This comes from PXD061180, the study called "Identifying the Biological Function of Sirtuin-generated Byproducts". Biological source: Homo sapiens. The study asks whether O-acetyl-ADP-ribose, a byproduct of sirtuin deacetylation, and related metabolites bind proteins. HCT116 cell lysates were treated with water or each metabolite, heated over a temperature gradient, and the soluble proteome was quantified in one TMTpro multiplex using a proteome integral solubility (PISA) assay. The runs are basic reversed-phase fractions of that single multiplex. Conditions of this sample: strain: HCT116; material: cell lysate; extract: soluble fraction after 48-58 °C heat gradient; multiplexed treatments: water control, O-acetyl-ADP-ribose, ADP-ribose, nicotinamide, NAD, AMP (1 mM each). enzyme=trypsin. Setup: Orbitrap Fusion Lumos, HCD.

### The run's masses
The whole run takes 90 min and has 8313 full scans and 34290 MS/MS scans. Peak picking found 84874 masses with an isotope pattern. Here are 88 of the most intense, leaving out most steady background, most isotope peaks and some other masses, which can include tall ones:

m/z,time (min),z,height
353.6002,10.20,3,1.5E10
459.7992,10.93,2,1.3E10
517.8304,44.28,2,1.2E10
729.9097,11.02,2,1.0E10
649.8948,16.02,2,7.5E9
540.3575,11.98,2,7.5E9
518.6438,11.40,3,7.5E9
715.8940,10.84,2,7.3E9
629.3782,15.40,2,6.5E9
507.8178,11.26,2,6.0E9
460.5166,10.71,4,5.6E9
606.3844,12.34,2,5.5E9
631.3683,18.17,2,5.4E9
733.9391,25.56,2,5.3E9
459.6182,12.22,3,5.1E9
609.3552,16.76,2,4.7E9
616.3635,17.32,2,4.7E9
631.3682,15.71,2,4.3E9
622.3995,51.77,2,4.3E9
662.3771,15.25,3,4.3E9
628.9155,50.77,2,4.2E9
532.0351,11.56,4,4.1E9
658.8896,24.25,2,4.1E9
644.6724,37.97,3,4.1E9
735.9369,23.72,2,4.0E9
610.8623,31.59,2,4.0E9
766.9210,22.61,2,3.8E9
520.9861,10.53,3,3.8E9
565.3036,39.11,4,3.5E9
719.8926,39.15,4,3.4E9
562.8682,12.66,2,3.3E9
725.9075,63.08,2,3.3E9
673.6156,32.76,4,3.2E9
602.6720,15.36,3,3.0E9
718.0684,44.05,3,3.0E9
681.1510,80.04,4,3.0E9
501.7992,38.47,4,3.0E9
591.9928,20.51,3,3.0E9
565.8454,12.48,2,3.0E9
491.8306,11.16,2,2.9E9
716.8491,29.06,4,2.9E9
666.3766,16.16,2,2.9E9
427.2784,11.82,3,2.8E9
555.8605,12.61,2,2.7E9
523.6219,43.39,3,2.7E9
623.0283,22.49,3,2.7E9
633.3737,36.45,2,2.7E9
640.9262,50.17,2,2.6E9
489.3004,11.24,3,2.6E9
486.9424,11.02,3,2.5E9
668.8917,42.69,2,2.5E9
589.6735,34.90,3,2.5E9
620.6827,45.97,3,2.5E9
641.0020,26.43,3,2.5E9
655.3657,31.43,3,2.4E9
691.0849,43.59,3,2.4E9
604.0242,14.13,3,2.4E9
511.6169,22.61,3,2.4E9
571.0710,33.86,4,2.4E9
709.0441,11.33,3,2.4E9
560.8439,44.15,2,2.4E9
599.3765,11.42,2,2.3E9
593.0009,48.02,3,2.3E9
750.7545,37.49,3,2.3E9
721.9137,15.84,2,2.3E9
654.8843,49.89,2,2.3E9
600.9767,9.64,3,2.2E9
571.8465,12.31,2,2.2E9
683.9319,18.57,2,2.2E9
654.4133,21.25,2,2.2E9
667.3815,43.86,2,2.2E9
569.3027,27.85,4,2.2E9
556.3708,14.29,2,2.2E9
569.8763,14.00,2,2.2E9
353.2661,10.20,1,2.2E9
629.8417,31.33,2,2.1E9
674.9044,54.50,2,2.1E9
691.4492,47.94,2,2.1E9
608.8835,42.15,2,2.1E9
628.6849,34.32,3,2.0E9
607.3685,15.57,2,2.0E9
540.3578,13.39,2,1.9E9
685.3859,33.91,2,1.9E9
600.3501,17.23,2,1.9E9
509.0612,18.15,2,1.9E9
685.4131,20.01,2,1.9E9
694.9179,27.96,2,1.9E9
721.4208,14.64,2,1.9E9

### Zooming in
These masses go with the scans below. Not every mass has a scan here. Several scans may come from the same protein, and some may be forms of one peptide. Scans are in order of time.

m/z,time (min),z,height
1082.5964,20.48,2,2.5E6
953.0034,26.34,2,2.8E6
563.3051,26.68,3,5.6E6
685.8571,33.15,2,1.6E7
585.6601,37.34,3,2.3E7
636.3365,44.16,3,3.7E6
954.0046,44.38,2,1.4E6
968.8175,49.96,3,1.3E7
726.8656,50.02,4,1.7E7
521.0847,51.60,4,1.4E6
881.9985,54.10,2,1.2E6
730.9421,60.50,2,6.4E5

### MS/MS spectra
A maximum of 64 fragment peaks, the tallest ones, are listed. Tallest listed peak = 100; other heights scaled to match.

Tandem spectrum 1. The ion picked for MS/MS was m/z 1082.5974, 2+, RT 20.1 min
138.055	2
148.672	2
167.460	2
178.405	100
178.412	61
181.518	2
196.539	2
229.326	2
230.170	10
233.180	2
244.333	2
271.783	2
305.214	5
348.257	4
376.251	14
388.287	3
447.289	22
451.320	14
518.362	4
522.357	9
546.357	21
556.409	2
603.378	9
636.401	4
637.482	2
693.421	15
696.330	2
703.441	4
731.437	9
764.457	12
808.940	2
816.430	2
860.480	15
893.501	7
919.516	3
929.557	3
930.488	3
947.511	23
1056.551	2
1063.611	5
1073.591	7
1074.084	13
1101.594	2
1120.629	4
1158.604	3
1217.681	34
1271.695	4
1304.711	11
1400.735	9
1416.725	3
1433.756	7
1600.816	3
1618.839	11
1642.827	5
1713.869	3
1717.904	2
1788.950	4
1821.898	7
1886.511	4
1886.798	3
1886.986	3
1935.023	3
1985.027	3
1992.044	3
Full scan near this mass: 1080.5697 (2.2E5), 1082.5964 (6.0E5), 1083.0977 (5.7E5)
Fragment ions: 451.320 [y1 +K(tmtpro)] | 522.357 [y2 +A] | 636.401 [y3 +N] | 693.421 [y4 +G] | 764.457 [y5 +A] | 893.501 [y6 +E] | 1063.611 [y8 +GL] | 1120.629 [y9 +G] | 1217.681 [y10 +P] | 1304.711 [y11 +S] | 1433.756 [y12 +E] | 1618.839 [y14 +GQ] | 1717.904 [y15 +V] | 1788.950 [y16 +A] | 376.251 [b1 +(tmtpro)-A] | 447.289 [b2 +A] | 546.357 [b3 +V] | 603.378 [b4 +G] | 731.437 [b5 +Q] | 860.480 [b6 +E] | 947.511 [b7 +S] | 1101.594 [b9 +PG] | 1158.604 [b10 +G] | 1271.695 [b11 +L] | 1400.735 [b12 +E] | 1642.827 [b15 +AGN] | 1713.869 [b16 +A] | 1416.725 [y12-NH3] | 1600.816 [y14-H2O] | 930.488 [b7-NH3] | 348.257 [a1] | 518.362 [a3] | 703.441 [a5] | 919.516 [a7] | 1073.591 [precursor-H2O^2] | 1074.084 [precursor-NH3^2] | 305.214 [intact tag]
Best candidate: (tmtpro)-AAVGQESPGGLEAGNAK(tmtpro) (0.99)
Source protein: Sister chromatid cohesion protein PDS5 homolog A (PDS5A, Q29RF7)

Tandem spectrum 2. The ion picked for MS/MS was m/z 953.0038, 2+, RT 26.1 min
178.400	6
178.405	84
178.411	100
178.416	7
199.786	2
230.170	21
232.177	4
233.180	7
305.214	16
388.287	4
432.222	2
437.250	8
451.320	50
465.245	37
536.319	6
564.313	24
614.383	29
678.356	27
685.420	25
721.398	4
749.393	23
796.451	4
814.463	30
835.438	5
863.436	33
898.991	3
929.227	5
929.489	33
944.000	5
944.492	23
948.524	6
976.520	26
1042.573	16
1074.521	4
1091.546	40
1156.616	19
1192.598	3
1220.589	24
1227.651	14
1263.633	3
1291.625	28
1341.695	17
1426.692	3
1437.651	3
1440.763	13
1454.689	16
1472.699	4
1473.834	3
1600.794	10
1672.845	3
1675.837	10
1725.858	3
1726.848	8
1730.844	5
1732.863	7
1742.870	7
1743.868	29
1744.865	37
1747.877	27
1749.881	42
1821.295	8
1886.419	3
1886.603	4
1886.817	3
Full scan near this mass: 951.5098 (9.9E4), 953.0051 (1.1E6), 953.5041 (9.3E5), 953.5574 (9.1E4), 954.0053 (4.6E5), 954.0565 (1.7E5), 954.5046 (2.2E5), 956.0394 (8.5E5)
Fragment ions: 451.320 [y1 +K(tmtpro)] | 614.383 [y2 +Y] | 685.420 [y3 +A] | 814.463 [y4 +E] | 929.489 [y5 +D] | 1042.573 [y6 +I] | 1156.616 [y7 +N] | 1227.651 [y8 +A] | 1341.695 [y9 +N] | 1440.763 [y10 +V] | 465.245 [b1 +(tmtpro)-C(cam)] | 564.313 [b2 +V] | 678.356 [b3 +N] | 749.393 [b4 +A] | 863.436 [b5 +N] | 976.520 [b6 +I] | 1091.546 [b7 +D] | 1220.589 [b8 +E] | 1291.625 [b9 +A] | 1454.689 [b10 +Y] | 796.451 [y4-H2O] | 1074.521 [b7-NH3] | 1437.651 [b10-NH3] | 437.250 [a1] | 536.319 [a2] | 721.398 [a4] | 835.438 [a5] | 948.524 [a6] | 1192.598 [a8] | 1263.633 [a9] | 1426.692 [a10] | 944.000 [precursor-H2O^2] | 944.492 [precursor-NH3^2] | 305.214 [intact tag]
Best candidate: (tmtpro)-C(cam)VNANIDEAYK(tmtpro) (0.99)
Source protein: Replication factor C subunit 2 (RFC2, P35250)

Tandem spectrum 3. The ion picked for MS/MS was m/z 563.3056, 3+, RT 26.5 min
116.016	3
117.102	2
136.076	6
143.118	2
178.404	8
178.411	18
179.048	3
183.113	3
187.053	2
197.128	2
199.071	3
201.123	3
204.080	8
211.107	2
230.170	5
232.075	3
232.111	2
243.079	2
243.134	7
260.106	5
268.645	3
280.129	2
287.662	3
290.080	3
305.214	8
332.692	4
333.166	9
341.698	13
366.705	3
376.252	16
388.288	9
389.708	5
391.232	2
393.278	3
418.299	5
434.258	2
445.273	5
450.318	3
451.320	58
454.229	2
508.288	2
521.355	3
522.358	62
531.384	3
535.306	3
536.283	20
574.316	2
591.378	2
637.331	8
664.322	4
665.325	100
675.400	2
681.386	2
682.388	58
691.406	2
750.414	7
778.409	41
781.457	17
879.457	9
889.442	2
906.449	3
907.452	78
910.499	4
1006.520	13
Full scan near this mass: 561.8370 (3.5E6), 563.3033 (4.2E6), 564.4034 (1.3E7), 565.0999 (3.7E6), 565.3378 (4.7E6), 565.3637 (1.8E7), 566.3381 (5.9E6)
Fragment ions: 451.320 [y1 +K(tmtpro)] | 522.358 [y2 +A] | 682.388 [y3 +C(cam)] | 341.698 [y3^2] | 781.457 [y4 +V] | 391.232 [y4^2] | 910.499 [y5 +E] | 376.252 [b1 +(tmtpro)-A] | 536.283 [b2 +C(cam)] | 665.325 [b3 +E] | 778.409 [b4 +L] | 907.452 [b5 +E] | 1006.520 [b6 +V] | 889.442 [b5-H2O] | 508.288 [a2] | 637.331 [a3] | 750.414 [a4] | 879.457 [a5] | 204.080 [C(cam)A-CO internal] | 232.075 [C(cam)A internal] | 232.111 [VC(cam)-CO internal] | 243.134 [EL internal] | 260.106 [VC(cam) internal] | 290.080 [C(cam)E internal] | 305.214 [intact tag]
Best candidate: (tmtpro)-AC(cam)ELEVC(cam)AK(tmtpro) (0.99)
Source protein: Isoform 2 of Uncharacterized protein C9orf85 (C9orf85, Q96MD7-1) (or a close relative)

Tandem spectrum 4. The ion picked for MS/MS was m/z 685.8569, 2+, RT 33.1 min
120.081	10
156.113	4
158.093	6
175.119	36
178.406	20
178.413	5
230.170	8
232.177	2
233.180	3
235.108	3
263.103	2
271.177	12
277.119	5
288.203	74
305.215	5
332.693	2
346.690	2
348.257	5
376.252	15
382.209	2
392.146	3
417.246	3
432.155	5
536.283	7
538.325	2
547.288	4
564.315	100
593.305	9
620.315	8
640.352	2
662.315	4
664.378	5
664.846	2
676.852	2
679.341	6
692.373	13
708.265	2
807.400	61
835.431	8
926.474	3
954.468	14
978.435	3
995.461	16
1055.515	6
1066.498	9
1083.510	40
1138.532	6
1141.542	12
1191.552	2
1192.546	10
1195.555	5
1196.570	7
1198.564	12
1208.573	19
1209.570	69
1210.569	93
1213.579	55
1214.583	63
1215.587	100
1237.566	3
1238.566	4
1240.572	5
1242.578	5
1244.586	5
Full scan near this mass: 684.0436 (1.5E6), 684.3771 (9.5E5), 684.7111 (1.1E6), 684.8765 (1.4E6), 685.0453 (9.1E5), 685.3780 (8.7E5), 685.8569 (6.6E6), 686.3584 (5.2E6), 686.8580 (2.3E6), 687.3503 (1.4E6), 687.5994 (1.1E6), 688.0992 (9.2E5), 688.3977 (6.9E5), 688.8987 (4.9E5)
Fragment ions: 175.119 [y1 +R] | 288.203 [y2 +I] | 417.246 [y3 +E] | 564.315 [y4 +F] | 679.341 [y5 +D] | 835.431 [y7 +GV] | 995.461 [y8 +C(cam)] | 376.252 [b1 +(tmtpro)-A] | 536.283 [b2 +C(cam)] | 593.305 [b3 +G] | 692.373 [b4 +V] | 807.400 [b5 +D] | 954.468 [b6 +F] | 1083.510 [b7 +E] | 158.093 [y1-NH3] | 271.177 [y2-NH3] | 547.288 [y4-NH3] | 662.315 [y5-NH3] | 978.435 [y8-NH3] | 348.257 [a1] | 664.378 [a4] | 926.474 [a6] | 1055.515 [a7] | 676.852 [precursor-H2O^2] | 235.108 [DF-CO internal] | 263.103 [DF internal] | 277.119 [FE internal] | 392.146 [DFE internal] | 432.155 [C(cam)GVD internal] | 120.081 [immonium F] | 305.215 [intact tag]
Best candidate: (tmtpro)-AC(cam)GVDFEIR (0.99)
Source protein: Beta-arrestin-2 (ARRB2, P32121)

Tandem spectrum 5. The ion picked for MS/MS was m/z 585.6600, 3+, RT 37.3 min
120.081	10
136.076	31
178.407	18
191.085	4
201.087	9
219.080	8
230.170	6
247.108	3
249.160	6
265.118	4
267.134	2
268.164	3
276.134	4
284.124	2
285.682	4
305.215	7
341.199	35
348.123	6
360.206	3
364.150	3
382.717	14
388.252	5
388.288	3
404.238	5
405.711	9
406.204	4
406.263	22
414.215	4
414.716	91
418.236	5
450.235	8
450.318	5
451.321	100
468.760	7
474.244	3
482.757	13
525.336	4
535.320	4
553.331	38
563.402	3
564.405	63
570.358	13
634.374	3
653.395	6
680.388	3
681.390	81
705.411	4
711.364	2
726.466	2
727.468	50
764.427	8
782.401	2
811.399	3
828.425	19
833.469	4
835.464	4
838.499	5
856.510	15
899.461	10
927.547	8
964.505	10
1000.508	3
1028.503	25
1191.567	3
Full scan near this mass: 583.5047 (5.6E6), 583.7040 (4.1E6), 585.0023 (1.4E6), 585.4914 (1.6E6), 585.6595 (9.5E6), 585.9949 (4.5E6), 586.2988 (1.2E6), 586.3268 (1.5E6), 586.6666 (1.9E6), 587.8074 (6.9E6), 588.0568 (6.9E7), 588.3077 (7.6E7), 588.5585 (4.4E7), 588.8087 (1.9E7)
Fragment ions: 451.321 [y1 +K(tmtpro)] | 564.405 [y2 +L] | 727.468 [y3 +Y] | 856.510 [y4 +E] | 927.547 [y5 +A] | 406.263 [b1 +(tmtpro)-T] | 553.331 [b2 +F] | 681.390 [b3 +Q] | 828.425 [b4 +M(ox)] | 899.461 [b5 +A] | 1028.503 [b6 +E] | 1191.567 [b7 +Y] | 838.499 [y4-H2O] | 535.320 [b2-H2O] | 764.427 [b4-CH4SO] | 811.399 [b4-NH3] | 835.464 [b5-CH4SO] | 964.505 [b6-CH4SO] | 525.336 [a2] | 653.395 [a3] | 1000.508 [a6] | 191.085 [M(ox)A-CO internal] | 201.087 [AE internal] | 219.080 [M(ox)A internal] | 276.134 [FQ internal] | 348.123 [M(ox)AE internal] | 364.150 [AEY internal] | 120.081 [immonium F] | 136.076 [immonium Y] | 305.215 [intact tag]
Best candidate: (tmtpro)-TFQM(ox)AEYLK(tmtpro) (0.99)
Source protein: Replication factor C subunit 2 (RFC2, P35250)

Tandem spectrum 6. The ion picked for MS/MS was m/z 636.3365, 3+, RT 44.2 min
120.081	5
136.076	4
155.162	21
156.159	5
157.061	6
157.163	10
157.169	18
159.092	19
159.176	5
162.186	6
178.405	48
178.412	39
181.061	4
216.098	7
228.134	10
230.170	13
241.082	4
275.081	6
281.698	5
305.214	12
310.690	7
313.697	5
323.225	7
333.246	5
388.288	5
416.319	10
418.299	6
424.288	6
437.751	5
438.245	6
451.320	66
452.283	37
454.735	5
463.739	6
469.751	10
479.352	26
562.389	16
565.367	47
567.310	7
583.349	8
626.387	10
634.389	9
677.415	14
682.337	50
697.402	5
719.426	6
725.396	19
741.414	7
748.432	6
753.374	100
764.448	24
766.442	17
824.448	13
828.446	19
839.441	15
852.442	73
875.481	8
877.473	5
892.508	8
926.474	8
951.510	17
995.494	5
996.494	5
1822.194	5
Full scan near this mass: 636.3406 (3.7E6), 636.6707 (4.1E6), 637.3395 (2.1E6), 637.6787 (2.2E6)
Fragment ions: 451.320 [y1 +K(tmtpro)] | 766.442 [y3 +EW] | 452.283 [b1 +(tmtpro)-F] | 565.367 [b2 +L] | 725.396 [b3 +C(cam)] | 839.441 [b4 +N] | 926.474 [b5 +S] | 310.690 [y2-NH3^2] | 748.432 [y3-H2O] | 877.473 [y4-NH3] | 995.494 [b6-H2O] | 424.288 [a1] | 697.402 [a3] | 120.081 [immonium F] | 159.092 [immonium W] | 305.214 [intact tag] | 996.494 [b6-H2O+i]
Best candidate: (tmtpro)-FLC(cam)NSSQEWK(tmtpro) (0.99)
Source protein: Phosphatidylglycerophosphatase and protein-tyrosine phosphatase 1 (PTPMT1, Q8WUK0)

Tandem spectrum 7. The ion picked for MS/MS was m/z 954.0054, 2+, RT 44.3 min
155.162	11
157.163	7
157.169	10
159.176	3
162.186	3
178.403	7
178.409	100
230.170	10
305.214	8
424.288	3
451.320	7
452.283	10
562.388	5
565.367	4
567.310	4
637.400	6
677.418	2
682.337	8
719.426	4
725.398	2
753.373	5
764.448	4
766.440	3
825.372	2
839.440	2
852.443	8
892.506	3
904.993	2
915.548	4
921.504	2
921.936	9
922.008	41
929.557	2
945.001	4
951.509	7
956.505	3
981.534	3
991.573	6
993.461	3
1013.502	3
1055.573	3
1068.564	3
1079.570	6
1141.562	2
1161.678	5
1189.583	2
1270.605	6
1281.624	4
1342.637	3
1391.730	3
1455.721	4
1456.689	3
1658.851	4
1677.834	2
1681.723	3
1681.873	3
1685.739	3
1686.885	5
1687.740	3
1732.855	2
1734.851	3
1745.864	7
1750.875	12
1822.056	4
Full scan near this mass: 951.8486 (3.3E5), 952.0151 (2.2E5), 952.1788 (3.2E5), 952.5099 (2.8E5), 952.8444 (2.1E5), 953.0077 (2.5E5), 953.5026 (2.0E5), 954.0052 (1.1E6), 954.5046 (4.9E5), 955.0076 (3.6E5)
Same neutral mass as scan 6, in a different charge state and at about the same time. The peaks in common include that scan's b1, b2, b3, b4, y1 and y3.
Fragment ions: 451.320 [y1 +K(tmtpro)] | 637.400 [y2 +W] | 766.440 [y3 +E] | 981.534 [y5 +SQ] | 1068.564 [y6 +S] | 1342.637 [y8 +C(cam)N] | 1455.721 [y9 +L] | 452.283 [b1 +(tmtpro)-F] | 565.367 [b2 +L] | 725.398 [b3 +C(cam)] | 839.440 [b4 +N] | 1013.502 [b6 +SS] | 1141.562 [b7 +Q] | 1270.605 [b8 +E] | 1456.689 [b9 +W] | 424.288 [a1] | 945.001 [precursor-H2O^2] | 305.214 [intact tag]
Best candidate: (tmtpro)-FLC(cam)NSSQEWK(tmtpro) (0.99)
Source protein: Phosphatidylglycerophosphatase and protein-tyrosine phosphatase 1 (PTPMT1, Q8WUK0)

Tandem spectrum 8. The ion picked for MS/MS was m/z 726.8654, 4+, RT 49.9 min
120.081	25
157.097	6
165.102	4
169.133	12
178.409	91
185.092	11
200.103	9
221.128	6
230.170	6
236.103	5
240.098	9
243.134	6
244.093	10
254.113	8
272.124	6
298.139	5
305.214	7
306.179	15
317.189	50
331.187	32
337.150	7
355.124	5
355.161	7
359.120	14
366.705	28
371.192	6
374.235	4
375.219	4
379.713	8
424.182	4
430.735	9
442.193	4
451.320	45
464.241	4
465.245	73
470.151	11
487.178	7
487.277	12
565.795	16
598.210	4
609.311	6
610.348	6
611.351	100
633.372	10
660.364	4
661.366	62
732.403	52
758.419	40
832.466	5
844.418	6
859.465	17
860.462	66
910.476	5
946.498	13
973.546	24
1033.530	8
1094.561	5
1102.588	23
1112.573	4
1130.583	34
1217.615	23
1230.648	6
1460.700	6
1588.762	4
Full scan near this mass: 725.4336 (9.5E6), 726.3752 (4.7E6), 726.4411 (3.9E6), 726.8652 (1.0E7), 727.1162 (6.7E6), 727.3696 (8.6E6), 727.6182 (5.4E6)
Fragment ions: 451.320 [y1 +K(tmtpro)] | 611.351 [y2 +C(cam)] | 306.179 [y2^2] | 758.419 [y3 +F] | 379.713 [y3^2] | 859.465 [y4 +T] | 946.498 [y5 +S] | 1033.530 [y6 +S] | 1130.583 [y7 +P] | 565.795 [y7^2] | 1217.615 [y8 +S] | 609.311 [y8^2] | 465.245 [b1 +(tmtpro)-C(cam)] | 661.366 [b3 +PV] | 732.403 [b4 +A] | 860.462 [b5 +Q] | 973.546 [b6 +L] | 1102.588 [b7 +E] | 1230.648 [b8 +Q] | 1460.700 [b10 +DD] | 1588.762 [b11 +Q] | 1112.573 [y7-H2O] | 633.372 [a3] | 832.466 [a5] | 157.097 [SP-CO internal] | 185.092 [SP internal] | 200.103 [AQ internal] | 243.134 [LE internal] | 244.093 [QD internal] | 254.113 [SPS-H2O internal] | 272.124 [SPS internal] | 359.120 [QDD internal] | 371.192 [QLE internal] | 487.178 [QDDQ internal] | 120.081 [immonium F] | 305.214 [intact tag]
Best candidate: (tmtpro)-C(cam)PVAQLEQDDQVSPSSTFC(cam)K(tmtpro) (0.99)
Source protein: Beta-arrestin-2 (ARRB2, P32121)

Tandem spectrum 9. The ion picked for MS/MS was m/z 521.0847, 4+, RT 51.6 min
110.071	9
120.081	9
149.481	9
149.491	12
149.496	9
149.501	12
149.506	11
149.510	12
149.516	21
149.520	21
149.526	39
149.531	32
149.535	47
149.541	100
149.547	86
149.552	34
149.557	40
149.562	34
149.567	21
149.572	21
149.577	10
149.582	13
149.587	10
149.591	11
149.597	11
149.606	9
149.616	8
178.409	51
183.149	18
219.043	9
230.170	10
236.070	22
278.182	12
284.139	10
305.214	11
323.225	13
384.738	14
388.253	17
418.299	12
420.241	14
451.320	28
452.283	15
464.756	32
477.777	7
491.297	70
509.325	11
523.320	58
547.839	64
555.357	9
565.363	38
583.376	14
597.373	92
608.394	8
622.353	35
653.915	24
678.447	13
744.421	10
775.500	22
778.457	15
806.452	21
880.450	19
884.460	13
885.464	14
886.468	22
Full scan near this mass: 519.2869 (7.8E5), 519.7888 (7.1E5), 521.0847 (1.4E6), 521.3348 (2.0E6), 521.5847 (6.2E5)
Fragment ions: 451.320 [y1 +K(tmtpro)] | 565.363 [y2 +N] | 678.447 [y3 +L] | 775.500 [y4 +P] | 388.253 [y4^2] | 491.297 [b3^2 +(tmtpro)-K(tmtpro)ED] | 547.839 [b4^2 +I] | 597.373 [b5^2 +V] | 653.915 [b6^2 +I] | 305.214 [intact tag]
Best candidate: (tmtpro)-K(tmtpro)EDIVIPLNK(tmtpro) (0.99)
Source protein: Isoform 2 of Uncharacterized protein C9orf85 (C9orf85, Q96MD7-1)

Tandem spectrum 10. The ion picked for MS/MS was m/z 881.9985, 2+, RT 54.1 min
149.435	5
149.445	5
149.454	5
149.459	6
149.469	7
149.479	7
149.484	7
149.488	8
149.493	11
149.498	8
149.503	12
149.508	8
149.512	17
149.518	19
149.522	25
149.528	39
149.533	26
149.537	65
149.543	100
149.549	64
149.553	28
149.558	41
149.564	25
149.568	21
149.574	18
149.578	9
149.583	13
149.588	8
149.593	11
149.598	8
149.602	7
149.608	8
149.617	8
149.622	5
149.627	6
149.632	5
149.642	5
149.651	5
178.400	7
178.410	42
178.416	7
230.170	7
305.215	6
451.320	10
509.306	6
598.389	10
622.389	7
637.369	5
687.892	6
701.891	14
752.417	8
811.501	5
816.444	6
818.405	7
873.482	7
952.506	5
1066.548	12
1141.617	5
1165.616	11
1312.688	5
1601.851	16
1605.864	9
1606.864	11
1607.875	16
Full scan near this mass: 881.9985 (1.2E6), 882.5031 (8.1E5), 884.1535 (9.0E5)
Fragment ions: 451.320 [y1 +K(tmtpro)] | 598.389 [y2 +F] | 811.501 [y4 +NV] | 1141.617 [y7 +NSE] | 509.306 [b2 +(tmtpro)-GF] | 622.389 [b3 +I] | 952.506 [b6 +NSE] | 1066.548 [b7 +N] | 1165.616 [b8 +V] | 1312.688 [b9 +F] | 873.482 [precursor-NH3^2] | 305.215 [intact tag]
Best candidate: (tmtpro)-GFINSENVFK(tmtpro) (0.55)
Source protein: Replication factor C subunit 2 (RFC2, P35250), if the peptide is right

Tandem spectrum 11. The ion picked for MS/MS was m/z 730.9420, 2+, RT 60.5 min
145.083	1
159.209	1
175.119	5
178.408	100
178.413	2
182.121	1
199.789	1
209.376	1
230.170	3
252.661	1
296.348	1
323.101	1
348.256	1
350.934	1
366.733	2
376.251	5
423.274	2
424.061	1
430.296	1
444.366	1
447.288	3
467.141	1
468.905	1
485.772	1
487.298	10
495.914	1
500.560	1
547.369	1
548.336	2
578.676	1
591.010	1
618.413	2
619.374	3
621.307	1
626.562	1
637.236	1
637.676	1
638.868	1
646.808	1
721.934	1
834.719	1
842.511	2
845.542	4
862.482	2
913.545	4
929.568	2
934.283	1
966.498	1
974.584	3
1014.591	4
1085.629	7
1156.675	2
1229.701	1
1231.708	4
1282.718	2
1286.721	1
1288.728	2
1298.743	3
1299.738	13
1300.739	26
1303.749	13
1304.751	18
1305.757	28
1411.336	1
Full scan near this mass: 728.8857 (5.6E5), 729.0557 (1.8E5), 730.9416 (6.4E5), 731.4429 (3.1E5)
Fragment ions: 175.119 [y1 +R] | 487.298 [y5] | 842.511 [y8 +LLE] | 913.545 [y9 +A] | 1014.591 [y10 +T] | 1085.629 [y11 +A] | 376.251 [b1 +(tmtpro)-A] | 447.288 [b2 +A] | 548.336 [b3 +T] | 619.374 [b4 +A] | 845.542 [b6 +LL] | 974.584 [b7 +E] | 348.256 [a1] | 721.934 [precursor-H2O^2]
Best candidate: (tmtpro)-AATALLEAGLAR (0.99)
Source protein: Phosphatidylglycerophosphatase and protein-tyrosine phosphatase 1 (PTPMT1, Q8WUK0)

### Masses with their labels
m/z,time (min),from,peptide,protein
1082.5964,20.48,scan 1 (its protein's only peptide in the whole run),(tmtpro)-AAVGQESPGGLEAGNAK(tmtpro),PDS5A (rests on one peptide)
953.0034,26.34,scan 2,(tmtpro)-C(cam)VNANIDEAYK(tmtpro),RFC2
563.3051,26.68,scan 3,(tmtpro)-AC(cam)ELEVC(cam)AK(tmtpro),C9orf85 (or a close relative)
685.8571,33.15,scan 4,(tmtpro)-AC(cam)GVDFEIR,ARRB2
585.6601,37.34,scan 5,(tmtpro)-TFQM(ox)AEYLK(tmtpro),RFC2
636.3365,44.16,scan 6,(tmtpro)-FLC(cam)NSSQEWK(tmtpro),PTPMT1
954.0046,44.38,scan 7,(tmtpro)-FLC(cam)NSSQEWK(tmtpro),PTPMT1
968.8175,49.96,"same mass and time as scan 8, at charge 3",(tmtpro)-C(cam)PVAQLEQDDQVSPSSTFC(cam)K(tmtpro),ARRB2
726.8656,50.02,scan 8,(tmtpro)-C(cam)PVAQLEQDDQVSPSSTFC(cam)K(tmtpro),ARRB2
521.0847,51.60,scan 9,(tmtpro)-K(tmtpro)EDIVIPLNK(tmtpro),C9orf85
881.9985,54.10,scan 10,(tmtpro)-GFINSENVFK(tmtpro) (uncertain),"RFC2, if the peptide is right"
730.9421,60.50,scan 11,(tmtpro)-AATALLEAGLAR,PTPMT1

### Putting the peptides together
- Scans 2 and 5: 2 peptides of Replication factor C subunit 2 (RFC2, P35250). These scans cover residues 270-280 and 305-313 of its 354 residues. Scan 10 may belong here too.
- Scans 3 and 9: 2 peptides of Isoform 2 of Uncharacterized protein C9orf85 (C9orf85, Q96MD7-1). These scans cover residues 90-98 and 102-111 of its 157 residues. 1 of the peptides could also come from a close relative.
- Scans 4 and 8: 2 peptides of Beta-arrestin-2 (ARRB2, P32121). These scans cover residues 140-148 and 252-271 of its 409 residues.
- Scans 6, 7 and 11: 2 peptides of Phosphatidylglycerophosphatase and protein-tyrosine phosphatase 1 (PTPMT1, Q8WUK0). These scans cover residues 2-13 and 79-88 of its 201 residues.